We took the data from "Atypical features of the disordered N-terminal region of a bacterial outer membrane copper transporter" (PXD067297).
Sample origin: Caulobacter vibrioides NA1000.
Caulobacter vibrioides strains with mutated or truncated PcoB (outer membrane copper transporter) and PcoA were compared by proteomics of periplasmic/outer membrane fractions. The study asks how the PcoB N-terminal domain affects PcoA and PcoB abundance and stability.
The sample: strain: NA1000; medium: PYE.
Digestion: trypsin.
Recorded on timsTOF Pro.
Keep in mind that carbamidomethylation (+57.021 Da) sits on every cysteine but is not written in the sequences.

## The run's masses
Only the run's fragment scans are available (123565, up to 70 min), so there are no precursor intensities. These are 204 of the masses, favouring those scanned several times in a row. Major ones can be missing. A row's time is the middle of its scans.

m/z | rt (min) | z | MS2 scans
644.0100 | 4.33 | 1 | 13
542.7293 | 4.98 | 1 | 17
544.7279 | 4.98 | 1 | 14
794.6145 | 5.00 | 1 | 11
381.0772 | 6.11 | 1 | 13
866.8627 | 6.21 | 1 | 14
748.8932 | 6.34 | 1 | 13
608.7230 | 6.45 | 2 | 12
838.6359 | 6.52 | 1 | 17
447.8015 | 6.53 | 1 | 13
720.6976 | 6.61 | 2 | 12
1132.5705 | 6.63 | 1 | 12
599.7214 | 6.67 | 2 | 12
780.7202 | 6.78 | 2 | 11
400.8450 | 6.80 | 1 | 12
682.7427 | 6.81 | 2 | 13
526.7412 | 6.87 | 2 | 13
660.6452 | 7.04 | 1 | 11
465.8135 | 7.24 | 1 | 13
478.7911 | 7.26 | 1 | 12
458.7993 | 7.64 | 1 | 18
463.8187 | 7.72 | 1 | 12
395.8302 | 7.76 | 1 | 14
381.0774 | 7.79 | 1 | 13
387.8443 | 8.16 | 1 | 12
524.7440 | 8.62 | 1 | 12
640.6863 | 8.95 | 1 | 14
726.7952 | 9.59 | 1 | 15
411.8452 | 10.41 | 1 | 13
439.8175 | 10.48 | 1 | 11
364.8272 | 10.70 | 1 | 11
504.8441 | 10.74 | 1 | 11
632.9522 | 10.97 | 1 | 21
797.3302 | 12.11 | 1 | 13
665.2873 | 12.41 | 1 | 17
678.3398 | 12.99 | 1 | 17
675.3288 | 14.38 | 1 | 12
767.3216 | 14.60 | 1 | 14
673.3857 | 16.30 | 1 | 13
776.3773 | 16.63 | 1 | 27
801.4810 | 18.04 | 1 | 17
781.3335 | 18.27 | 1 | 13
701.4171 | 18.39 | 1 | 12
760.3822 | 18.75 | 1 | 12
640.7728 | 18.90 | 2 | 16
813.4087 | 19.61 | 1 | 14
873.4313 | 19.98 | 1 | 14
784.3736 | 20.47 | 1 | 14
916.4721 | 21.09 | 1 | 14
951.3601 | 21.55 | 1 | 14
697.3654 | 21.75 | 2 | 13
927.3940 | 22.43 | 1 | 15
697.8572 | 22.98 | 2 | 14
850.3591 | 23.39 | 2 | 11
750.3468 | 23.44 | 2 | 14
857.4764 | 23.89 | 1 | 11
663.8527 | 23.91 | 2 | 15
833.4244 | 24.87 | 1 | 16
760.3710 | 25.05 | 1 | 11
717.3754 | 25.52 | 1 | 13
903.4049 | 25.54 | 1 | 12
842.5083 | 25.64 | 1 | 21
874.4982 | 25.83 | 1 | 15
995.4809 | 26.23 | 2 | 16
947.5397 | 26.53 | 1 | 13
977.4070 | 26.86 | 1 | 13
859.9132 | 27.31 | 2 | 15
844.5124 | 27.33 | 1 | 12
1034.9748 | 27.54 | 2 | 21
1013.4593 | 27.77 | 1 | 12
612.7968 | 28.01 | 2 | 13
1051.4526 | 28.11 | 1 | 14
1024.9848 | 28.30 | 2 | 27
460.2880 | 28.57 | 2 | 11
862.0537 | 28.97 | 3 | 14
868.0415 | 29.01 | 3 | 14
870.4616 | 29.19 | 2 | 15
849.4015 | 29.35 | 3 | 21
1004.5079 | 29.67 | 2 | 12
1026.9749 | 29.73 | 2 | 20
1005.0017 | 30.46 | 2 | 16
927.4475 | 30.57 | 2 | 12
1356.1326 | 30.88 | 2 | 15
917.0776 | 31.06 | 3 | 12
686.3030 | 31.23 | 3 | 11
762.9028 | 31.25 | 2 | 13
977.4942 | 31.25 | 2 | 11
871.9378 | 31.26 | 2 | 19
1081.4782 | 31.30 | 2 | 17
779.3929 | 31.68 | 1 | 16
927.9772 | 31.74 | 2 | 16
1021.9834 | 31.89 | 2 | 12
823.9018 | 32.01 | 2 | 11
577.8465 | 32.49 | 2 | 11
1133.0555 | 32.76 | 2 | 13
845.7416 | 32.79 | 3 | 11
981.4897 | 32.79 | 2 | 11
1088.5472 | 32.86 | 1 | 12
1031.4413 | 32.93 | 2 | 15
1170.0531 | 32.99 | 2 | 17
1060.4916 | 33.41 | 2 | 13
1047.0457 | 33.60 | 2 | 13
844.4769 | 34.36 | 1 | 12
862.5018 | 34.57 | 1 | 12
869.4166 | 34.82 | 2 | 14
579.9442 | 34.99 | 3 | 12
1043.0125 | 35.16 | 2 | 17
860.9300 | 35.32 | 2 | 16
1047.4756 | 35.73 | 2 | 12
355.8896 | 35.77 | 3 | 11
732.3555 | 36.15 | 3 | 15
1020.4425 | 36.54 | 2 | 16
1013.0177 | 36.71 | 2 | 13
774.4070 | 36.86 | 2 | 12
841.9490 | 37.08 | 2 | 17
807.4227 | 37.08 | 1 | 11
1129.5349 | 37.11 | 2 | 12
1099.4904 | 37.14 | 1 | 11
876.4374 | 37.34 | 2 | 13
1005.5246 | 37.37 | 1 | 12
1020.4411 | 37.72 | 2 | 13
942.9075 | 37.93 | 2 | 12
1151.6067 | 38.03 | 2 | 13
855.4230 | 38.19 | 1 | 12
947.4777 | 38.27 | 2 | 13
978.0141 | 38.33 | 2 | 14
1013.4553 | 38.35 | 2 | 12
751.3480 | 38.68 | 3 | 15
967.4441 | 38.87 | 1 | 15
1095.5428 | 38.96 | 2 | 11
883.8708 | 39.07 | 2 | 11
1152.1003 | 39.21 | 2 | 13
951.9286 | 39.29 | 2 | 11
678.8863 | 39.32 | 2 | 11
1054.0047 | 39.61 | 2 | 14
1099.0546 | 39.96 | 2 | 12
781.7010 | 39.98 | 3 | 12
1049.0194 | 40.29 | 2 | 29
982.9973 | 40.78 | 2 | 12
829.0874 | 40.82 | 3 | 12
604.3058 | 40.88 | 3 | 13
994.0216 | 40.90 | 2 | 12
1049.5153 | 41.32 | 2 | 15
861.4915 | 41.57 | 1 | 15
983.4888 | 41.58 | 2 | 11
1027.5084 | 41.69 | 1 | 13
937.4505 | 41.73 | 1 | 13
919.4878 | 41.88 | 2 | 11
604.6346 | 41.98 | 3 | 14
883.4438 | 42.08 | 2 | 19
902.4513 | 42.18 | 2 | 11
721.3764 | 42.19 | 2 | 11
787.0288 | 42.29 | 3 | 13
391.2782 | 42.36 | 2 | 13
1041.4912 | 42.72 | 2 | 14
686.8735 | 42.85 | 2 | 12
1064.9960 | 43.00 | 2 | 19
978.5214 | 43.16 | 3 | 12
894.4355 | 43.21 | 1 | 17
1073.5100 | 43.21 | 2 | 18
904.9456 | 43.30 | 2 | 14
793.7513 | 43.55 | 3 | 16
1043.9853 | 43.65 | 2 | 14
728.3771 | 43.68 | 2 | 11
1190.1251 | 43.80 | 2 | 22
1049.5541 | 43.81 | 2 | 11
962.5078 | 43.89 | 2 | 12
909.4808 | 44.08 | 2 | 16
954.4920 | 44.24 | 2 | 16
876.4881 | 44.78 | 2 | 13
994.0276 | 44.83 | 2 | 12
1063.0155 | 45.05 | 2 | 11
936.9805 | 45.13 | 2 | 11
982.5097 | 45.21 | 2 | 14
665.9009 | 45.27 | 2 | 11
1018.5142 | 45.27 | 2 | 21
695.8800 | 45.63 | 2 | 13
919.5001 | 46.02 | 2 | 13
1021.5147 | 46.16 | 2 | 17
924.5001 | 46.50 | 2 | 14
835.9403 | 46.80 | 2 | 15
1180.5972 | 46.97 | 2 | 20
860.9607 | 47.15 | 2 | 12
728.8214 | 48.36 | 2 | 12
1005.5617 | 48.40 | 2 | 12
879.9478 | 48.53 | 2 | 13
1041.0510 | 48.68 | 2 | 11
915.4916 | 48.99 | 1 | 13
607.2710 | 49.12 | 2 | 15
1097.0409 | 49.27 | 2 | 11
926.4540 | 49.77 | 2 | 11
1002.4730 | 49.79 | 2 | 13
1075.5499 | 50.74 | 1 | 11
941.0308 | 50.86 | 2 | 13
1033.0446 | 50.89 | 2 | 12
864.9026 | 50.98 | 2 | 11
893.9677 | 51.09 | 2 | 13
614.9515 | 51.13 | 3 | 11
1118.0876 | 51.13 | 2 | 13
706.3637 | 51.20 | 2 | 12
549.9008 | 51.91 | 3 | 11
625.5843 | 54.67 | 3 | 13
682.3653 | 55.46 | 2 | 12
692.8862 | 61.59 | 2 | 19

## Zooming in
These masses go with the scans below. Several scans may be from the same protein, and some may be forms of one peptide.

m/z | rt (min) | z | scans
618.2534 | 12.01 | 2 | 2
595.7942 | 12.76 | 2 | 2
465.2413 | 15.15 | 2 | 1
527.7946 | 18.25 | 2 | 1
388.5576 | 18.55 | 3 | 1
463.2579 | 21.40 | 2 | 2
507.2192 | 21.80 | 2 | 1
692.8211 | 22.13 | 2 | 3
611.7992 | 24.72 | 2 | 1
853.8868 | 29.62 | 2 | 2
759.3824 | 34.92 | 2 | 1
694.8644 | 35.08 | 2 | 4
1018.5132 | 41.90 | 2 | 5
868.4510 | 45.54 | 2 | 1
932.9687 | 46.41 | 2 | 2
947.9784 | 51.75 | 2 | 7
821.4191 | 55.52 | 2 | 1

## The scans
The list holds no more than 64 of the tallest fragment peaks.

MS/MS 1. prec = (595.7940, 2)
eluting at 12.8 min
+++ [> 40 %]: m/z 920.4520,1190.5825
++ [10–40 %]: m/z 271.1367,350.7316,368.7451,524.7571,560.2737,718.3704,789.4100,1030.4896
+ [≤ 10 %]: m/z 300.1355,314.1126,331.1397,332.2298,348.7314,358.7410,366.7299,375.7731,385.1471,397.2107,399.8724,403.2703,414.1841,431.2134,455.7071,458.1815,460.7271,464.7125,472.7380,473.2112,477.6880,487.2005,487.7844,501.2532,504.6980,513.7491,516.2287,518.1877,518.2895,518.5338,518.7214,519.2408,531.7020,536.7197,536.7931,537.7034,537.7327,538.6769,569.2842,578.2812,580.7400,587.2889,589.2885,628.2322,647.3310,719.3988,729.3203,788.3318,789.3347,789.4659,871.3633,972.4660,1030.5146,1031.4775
Assignment: AAQMAAEDAGKK (99%)
Fragment assignments: 271.1367 b3, 331.1397 internal AQM, 332.2298 y3, 385.1471 b4-NH3, 403.2703 y4, 460.7271 y9++, 473.2112 b5, 518.2895 y5, 524.7571 y10++, 560.2737 y11++, 587.2889 p-NH3++, 647.3310 y6, 718.3704 y7, 788.3318 b8, 789.4100 y8, 920.4520 y9, 1030.4896 y10-H2O, 1031.4775 y10-NH3, 1190.5825 p

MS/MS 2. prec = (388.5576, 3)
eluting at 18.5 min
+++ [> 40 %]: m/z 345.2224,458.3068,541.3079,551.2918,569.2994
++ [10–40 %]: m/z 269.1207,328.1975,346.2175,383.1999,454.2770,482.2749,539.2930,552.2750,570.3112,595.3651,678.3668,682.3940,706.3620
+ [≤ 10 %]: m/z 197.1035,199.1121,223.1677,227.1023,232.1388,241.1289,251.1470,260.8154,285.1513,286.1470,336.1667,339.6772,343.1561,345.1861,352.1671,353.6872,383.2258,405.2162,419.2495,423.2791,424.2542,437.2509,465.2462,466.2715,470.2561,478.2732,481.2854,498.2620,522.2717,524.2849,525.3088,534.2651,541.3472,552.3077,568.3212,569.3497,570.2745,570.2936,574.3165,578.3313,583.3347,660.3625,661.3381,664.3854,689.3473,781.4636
Assignment: REPVSHIIGR (99%)
Fragment assignments: 227.1023 internal EP, 232.1388 y2, 251.1470 internal HI, 269.1207 b2-NH3, 285.1513 b5++, 286.1470 b2, 328.1975 y3-NH3, 345.2224 y3, 353.6872 b6++, 383.1999 b3, 437.2509 internal VSHI, 454.2770 a4, 458.3068 y4, 465.2462 b4-NH3, 482.2749 b4, 541.3079 a5, 551.2918 b5-H2O, 552.2750 b5-NH3, 569.2994 b5, 578.3313 y5-NH3, 595.3651 y5, 664.3854 y6-H2O, 678.3668 a6, 682.3940 y6, 706.3620 b6, 781.4636 y7

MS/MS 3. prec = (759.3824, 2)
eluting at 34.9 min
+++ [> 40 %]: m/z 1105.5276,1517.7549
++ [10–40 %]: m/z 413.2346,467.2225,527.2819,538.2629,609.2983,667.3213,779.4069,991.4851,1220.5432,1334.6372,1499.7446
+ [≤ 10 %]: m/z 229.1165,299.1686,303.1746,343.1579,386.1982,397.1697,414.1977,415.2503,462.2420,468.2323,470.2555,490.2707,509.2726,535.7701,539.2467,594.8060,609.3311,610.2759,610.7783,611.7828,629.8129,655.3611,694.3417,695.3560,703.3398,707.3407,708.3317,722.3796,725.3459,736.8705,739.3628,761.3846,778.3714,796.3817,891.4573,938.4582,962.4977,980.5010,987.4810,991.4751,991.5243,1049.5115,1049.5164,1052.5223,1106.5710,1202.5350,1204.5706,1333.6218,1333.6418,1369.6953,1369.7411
Assignment: LALDGGPDGLAAYRE (99%)
Fragment assignments: 229.1165 internal LD, 343.1579 internal LDGG, 413.2346 b4, 462.2420 internal AAYR, 467.2225 y3, 470.2555 b5, 509.2726 b6-H2O, 527.2819 b6, 538.2629 y4, 609.2983 y5, 610.7783 y12++, 667.3213 y13++, 722.3796 y6, 739.3628 b8, 761.3846 y7-H2O, 778.3714 b9-H2O, 779.4069 y7, 796.3817 b9, 891.4573 b10-H2O, 962.4977 b11-H2O, 980.5010 b11, 991.4851 y9, 1105.5276 y11, 1202.5350 y12-H2O, 1220.5432 y12, 1333.6418 y13, 1517.7549 p

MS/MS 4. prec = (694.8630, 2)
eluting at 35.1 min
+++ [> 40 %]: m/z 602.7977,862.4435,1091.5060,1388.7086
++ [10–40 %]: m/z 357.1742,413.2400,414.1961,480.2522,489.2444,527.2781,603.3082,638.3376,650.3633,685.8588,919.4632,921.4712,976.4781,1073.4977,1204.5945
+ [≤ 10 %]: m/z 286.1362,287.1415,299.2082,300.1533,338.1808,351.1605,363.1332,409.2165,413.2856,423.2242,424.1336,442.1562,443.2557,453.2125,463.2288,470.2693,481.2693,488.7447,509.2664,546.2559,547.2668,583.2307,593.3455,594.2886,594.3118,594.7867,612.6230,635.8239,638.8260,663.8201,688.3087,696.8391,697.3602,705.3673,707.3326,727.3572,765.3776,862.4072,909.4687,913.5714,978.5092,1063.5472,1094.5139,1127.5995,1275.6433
Relative to scan 3, the neutral mass is about 129.04 Da lighter. Shared peaks include scan 3's b4 and b6. Shifted by that mass: that scan's y3 to 338.1808 (y2 here), y4 to 409.2165 (y3 here), y5 to 480.2522 (y4 here), y6 to 593.3455 (y5 here), y7 to 650.3633 (y6 here).
Assignment: LALDGGPDGLAAYR (99%)
Fragment assignments: 300.1533 internal ALD, 338.1808 y2, 357.1742 internal ALDG, 409.2165 y3, 413.2400 b4, 463.2288 y4-NH3, 470.2693 b5, 480.2522 y4, 488.7447 y10++, 509.2664 b6-H2O, 527.2781 b6, 546.2559 y11++, 593.3455 y5, 594.2886 y12-NH3++, 594.7867 y12-NH3++ M+1, 602.7977 y12++, 650.3633 y6, 685.8588 p-H2O++, 765.3776 y7, 862.4435 y8, 909.4687 b10, 919.4632 y9, 976.4781 y10, 1073.4977 y11-H2O, 1091.5060 y11, 1204.5945 y12, 1275.6433 y13, 1388.7086 p

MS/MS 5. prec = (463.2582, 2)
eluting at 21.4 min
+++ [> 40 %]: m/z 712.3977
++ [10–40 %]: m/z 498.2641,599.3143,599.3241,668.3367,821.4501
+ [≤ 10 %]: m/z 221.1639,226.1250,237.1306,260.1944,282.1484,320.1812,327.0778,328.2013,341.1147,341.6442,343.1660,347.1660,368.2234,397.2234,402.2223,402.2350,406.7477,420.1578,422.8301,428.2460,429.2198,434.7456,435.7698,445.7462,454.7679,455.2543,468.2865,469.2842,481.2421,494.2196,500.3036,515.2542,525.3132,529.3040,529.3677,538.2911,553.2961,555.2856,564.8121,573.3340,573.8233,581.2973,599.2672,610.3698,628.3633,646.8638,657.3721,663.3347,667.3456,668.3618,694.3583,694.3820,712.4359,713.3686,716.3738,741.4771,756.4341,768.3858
Assignment: NVLTPRPE (95%)
Fragment assignments: 428.2460 b4, 481.2421 y4-NH3, 498.2641 y4, 525.3132 b5, 581.2973 y5-H2O, 599.3143 y5, 694.3820 y6-H2O, 712.3977 y6

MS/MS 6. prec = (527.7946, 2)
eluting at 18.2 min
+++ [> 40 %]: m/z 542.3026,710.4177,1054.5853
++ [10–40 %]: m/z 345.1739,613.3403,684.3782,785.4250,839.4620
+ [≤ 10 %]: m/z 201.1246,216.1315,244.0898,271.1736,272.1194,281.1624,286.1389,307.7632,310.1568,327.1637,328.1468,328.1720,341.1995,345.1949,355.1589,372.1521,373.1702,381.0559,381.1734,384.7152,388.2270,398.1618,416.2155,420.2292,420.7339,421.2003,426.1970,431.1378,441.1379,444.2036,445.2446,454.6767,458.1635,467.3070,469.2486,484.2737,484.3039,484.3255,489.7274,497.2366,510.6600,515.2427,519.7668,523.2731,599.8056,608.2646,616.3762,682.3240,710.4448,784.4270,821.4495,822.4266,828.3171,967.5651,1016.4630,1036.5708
Assignment: SKEPEPVIR (90%)
Fragment assignments: 216.1315 b2, 271.1736 y2-NH3, 286.1389 b5++, 327.1637 b3-H2O, 328.1468 b3-NH3, 345.1739 b3, 420.2292 y7++, 484.2737 y8++, 484.3255 y4, 710.4177 y6, 821.4495 y7-H2O, 822.4266 y7-NH3, 839.4620 y7, 967.5651 y8, 1054.5853 p

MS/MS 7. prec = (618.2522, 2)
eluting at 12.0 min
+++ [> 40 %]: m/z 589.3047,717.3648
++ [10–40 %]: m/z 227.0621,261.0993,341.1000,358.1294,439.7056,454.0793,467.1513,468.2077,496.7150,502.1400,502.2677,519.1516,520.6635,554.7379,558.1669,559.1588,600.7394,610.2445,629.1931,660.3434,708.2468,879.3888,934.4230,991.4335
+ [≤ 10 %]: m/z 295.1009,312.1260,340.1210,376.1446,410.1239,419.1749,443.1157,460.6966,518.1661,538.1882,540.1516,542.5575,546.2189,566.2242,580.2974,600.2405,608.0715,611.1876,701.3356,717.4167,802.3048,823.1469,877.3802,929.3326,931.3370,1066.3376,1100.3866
Assignment: EDGGCGASNVNR (99%)
Fragment assignments: 227.0621 b2-H2O, 502.2677 y4, 519.1516 b5, 558.1669 b6-H2O, 589.3047 y5, 629.1931 b7-H2O, 660.3434 y6, 717.3648 y7, 877.3802 y8, 929.3326 b10-H2O, 934.4230 y9, 991.4335 y10

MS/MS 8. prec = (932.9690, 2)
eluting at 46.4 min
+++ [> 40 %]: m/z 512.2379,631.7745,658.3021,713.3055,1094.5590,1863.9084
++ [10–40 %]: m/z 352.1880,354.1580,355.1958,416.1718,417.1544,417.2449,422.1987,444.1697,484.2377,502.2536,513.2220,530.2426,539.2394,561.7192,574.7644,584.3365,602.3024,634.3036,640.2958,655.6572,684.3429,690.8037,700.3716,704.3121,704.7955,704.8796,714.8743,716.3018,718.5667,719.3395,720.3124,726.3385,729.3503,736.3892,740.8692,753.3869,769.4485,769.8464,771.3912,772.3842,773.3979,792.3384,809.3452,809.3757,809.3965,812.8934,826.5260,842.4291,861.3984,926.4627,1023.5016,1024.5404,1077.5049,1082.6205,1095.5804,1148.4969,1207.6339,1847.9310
Assignment: ELSAEQIATLNDYLER (90%)
Fragment assignments: 417.2449 y3, 502.2536 a5, 512.2379 b5-H2O, 530.2426 b5, 640.2958 b6-H2O, 658.3021 b6, 753.3869 b7-H2O, 771.3912 b7, 792.3384 y6-NH3, 809.3757 y6, 842.4291 b8, 926.4627 b9-NH3, 1023.5016 y8, 1077.5049 y9-NH3, 1094.5590 y9, 1207.6339 y10

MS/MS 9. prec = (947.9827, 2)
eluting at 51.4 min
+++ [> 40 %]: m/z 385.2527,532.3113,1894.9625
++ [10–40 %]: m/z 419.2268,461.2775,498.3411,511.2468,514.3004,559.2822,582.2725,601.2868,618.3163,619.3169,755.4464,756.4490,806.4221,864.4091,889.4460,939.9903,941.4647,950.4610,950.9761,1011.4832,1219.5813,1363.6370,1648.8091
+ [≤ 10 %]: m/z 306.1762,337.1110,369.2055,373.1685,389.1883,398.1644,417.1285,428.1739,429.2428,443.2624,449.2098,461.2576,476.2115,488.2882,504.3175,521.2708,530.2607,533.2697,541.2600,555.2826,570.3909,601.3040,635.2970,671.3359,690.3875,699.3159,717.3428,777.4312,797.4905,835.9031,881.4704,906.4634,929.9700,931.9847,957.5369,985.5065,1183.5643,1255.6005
Assignment: FVTLASGFSDDADALPIR (90%)
Fragment assignments: 385.2527 y3, 443.2624 b4-H2O, 461.2775 b4, 498.3411 y4, 504.3175 a5, 514.3004 b5-H2O, 532.3113 b5, 601.3040 y11-H2O++, 755.4464 y7, 985.5065 y9, 1219.5813 y11, 1363.6370 y13, 1648.8091 y16

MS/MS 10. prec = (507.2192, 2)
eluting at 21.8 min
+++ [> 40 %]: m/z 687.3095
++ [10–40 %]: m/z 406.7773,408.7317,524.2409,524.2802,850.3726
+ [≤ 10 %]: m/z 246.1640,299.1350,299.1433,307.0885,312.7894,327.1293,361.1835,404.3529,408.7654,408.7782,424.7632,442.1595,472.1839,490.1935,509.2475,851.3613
Assignment: YYYYDAR (99%)
Fragment assignments: 299.1350 a2, 327.1293 b2, 361.1835 y3, 442.1595 internal YYD, 472.1839 b3-H2O, 490.1935 b3, 524.2409 y4, 687.3095 y5, 850.3726 y6

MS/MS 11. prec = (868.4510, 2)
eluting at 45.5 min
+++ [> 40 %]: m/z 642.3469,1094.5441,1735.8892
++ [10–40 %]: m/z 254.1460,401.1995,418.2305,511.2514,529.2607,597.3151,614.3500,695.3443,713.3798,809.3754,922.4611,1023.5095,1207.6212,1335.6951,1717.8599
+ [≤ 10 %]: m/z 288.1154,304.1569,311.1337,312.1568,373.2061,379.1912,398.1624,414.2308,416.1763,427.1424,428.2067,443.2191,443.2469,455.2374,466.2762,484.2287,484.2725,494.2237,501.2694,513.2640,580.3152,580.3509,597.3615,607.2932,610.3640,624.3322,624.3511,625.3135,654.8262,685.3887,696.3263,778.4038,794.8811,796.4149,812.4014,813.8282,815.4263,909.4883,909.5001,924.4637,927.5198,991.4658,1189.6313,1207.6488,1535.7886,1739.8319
Compared with scan 8, this peptide measures about 129.04 Da lighter. Shared peaks include scan 8's y6, y8, y9 and y10. Moved by the same mass: that scan's b5 to 401.1995 (b4 here), b6 to 529.2607 (b5 here), b7 to 642.3469 (b6 here), b8 to 713.3798 (b7 here).
Assignment: LSAEQIATLNDYLER (99%)
Fragment assignments: 254.1460 b3-H2O, 304.1569 y2, 373.2061 a4, 401.1995 b4, 414.2308 internal QIAT, 416.1763 internal SAEQ, 501.2694 a5, 511.2514 b5-H2O, 529.2607 b5, 580.3152 y4, 614.3500 a6, 624.3322 b6-H2O, 625.3135 b6-NH3, 642.3469 b6, 685.3887 a7, 695.3443 y5, 713.3798 b7, 796.4149 b8-H2O, 809.3754 y6, 909.5001 b9-H2O, 922.4611 y7, 927.5198 b9, 1023.5095 y8, 1094.5441 y9, 1189.6313 y10-H2O, 1207.6212 y10, 1335.6951 y11, 1535.7886 y13, 1735.8892 p

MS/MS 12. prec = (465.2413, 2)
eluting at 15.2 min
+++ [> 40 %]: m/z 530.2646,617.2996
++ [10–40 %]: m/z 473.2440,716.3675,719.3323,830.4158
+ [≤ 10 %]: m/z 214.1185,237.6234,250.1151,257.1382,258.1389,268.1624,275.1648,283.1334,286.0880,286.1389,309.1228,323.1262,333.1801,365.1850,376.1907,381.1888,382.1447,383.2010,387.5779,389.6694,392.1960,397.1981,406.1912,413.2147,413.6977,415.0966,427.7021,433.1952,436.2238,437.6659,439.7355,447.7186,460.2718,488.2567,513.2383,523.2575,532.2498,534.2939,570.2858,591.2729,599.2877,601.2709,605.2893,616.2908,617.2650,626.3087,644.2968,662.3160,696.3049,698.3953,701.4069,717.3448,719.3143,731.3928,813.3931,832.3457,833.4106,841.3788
Assignment: VNVSGPGSGR (99%)
Fragment assignments: 214.1185 b2, 376.1907 y4, 473.2440 y5, 513.2383 y6-NH3, 530.2646 y6, 599.2877 y7-H2O, 617.2996 y7, 716.3675 y8, 813.3931 y9-NH3, 830.4158 y9

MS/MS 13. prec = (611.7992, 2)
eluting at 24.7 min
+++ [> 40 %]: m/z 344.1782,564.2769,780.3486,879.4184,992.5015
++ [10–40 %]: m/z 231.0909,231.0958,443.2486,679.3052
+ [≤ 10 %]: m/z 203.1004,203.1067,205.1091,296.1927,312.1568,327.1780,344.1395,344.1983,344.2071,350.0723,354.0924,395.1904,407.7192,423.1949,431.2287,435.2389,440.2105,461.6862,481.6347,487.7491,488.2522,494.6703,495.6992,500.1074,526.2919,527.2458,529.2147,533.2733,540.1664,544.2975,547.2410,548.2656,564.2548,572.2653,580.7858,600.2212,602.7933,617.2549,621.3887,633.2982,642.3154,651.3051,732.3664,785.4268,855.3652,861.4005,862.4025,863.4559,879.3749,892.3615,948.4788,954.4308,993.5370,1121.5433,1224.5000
Assignment: TEIVTDPYRE (99%)
Fragment assignments: 203.1004 a2, 231.0958 b2, 344.1782 b3, 440.2105 y7++, 443.2486 b4, 487.7491 y8-H2O++, 488.2522 y8-H2O++ M+1, 526.2919 b5-H2O, 544.2975 b5, 564.2769 y4, 602.7933 p-H2O++, 679.3052 y5, 780.3486 y6, 861.4005 y7-H2O, 879.4184 y7, 992.5015 y8, 1121.5433 y9

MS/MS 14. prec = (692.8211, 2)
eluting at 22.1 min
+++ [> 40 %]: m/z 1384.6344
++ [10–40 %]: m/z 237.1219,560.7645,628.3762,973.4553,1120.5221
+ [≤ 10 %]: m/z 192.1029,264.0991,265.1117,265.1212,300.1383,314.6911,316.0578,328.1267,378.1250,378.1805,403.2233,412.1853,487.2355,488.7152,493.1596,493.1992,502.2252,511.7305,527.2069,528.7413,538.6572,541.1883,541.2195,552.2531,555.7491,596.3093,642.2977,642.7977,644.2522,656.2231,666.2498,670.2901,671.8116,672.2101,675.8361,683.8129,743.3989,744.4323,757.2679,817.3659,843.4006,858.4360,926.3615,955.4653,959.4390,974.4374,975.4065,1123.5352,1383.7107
Assignment: TYFDDDPKVER (99%)
Fragment assignments: 237.1219 a2, 265.1212 b2, 314.6911 y5++, 403.2233 y3, 412.1853 b3, 487.2355 y8++, 527.2069 b4, 541.1883 internal YFDD, 552.2531 y9-NH3++, 560.7645 y9++, 628.3762 y5, 642.2977 y10++, 642.7977 y10++ M+1, 683.8129 p-H2O++, 743.3989 y6, 757.2679 b6, 858.4360 y7, 973.4553 y8, 1120.5221 y9, 1384.6344 p

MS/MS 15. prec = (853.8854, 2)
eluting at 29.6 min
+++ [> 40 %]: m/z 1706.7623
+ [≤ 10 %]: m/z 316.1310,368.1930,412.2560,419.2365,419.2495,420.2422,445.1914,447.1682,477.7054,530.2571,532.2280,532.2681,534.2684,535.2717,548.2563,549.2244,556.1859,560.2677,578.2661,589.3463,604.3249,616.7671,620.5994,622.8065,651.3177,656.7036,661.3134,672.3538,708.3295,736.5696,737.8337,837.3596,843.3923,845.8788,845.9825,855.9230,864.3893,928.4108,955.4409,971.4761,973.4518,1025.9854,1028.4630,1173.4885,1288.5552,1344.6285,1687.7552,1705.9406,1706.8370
Assignment: MTMTTLGQHGDDMLR (90%)
Fragment assignments: 419.2495 y3, 447.1682 b4-H2O, 477.7054 y8-NH3++, 534.2684 y4, 661.3134 b6-H2O, 737.8337 y13++, 843.3923 y7, 864.3893 b8, 1028.4630 y9, 1173.4885 b11, 1288.5552 b12, 1706.7623 p

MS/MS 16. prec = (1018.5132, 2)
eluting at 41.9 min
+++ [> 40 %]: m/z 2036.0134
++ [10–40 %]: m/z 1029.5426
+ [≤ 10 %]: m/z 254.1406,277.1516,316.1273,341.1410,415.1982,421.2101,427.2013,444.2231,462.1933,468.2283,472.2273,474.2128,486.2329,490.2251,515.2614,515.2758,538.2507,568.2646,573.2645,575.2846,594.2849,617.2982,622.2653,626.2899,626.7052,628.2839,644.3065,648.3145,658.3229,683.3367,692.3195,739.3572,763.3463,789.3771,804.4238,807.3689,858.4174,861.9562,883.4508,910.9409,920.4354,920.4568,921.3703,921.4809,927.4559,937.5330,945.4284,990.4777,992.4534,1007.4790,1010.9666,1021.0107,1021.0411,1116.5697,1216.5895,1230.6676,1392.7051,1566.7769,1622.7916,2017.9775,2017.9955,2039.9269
Assignment: SPMVGTAYLSPQPGADAFVK (90%)
Fragment assignments: 316.1273 b3, 415.1982 b4, 472.2273 b5, 515.2758 y10++, 573.2645 b6, 626.2899 b7-H2O, 644.3065 b7, 804.4238 y8, 807.3689 b8, 920.4568 b9, 1007.4790 b10, 1029.5426 y10, 1116.5697 y11, 1392.7051 y13, 2036.0134 p

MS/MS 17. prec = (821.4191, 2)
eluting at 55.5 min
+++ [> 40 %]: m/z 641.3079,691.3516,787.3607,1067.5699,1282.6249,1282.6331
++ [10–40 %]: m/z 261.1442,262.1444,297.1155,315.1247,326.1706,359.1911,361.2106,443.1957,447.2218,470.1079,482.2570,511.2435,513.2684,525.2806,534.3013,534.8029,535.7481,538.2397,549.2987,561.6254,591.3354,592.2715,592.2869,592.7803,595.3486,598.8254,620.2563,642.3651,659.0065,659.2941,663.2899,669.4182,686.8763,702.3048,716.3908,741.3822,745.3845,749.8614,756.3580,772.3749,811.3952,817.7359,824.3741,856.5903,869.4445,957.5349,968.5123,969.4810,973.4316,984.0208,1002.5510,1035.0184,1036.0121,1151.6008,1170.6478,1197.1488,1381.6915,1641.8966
Assignment: DAQPVEFGEPLVVIE (99%)
Fragment assignments: 261.1442 y2, 297.1155 b3-H2O, 315.1247 b3, 326.1706 internal PVE, 511.2435 b5, 669.4182 y6, 787.3607 b7, 973.4316 b9, 1002.5510 y9, 1282.6331 b12, 1381.6915 b13

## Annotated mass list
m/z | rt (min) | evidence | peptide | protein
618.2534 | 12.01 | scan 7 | EDGGCGASNVNR | Outer membrane protein (A0A0H3CC64)
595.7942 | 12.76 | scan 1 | AAQMAAEDAGKK | rpsK
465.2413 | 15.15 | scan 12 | VNVSGPGSGR | rpsK
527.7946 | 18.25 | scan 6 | SKEPEPVIR | cenK
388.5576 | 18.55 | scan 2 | REPVSHIIGR | prmC
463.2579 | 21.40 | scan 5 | NVLTPRPE | prmC
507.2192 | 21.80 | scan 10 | YYYYDAR | Outer membrane protein (A0A0H3CC64)
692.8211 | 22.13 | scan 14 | TYFDDDPKVER | Glutathionylspermidine synthase family (A0A0H3CAN6)
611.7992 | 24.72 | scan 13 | TEIVTDPYRE | prmC
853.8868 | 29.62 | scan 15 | MTMTTLGQHGDDMLR | D-xylose 1-dehydrogenase (A0A0H3C943)
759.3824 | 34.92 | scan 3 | LALDGGPDGLAAYRE | prmC
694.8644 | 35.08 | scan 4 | LALDGGPDGLAAYR | prmC
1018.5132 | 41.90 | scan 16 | SPMVGTAYLSPQPGADAFVK | Biotin carboxyl carrier protein of acetyl-CoA carboxylase (A0A0H3C9I8)
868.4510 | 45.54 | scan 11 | LSAEQIATLNDYLER | prmC
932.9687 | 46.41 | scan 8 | ELSAEQIATLNDYLER | prmC
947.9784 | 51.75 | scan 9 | FVTLASGFSDDADALPIR | CC_1473
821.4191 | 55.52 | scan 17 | DAQPVEFGEPLVVIE | Biotin carboxyl carrier protein of acetyl-CoA carboxylase (A0A0H3C9I8)

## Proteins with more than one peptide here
- Scans 1 and 12: 2 peptides of Small ribosomal subunit protein uS11 (rpsK, B8H4F7). These scans cover residues 62-73 and 84-93 of its 129 residues.
- Scans 2, 3, 4, 5, 8, 11 and 13: 7 peptides of Release factor glutamine methyltransferase (prmC, Q9A9T7). These scans cover residues 41-65, 69-78, 91-98 and 212-226 of its 289 residues.
- Scans 7 and 10: 2 peptides of Outer membrane protein (CCNA_03669, A0A0H3CC64). These scans cover residues 73-84 and 95-101 of its 114 residues.
- Scans 16 and 17: 2 peptides of Biotin carboxyl carrier protein of acetyl-CoA carboxylase (CCNA_01960, A0A0H3C9I8). These scans cover residues 99-118 and 156-170 of its 170 residues.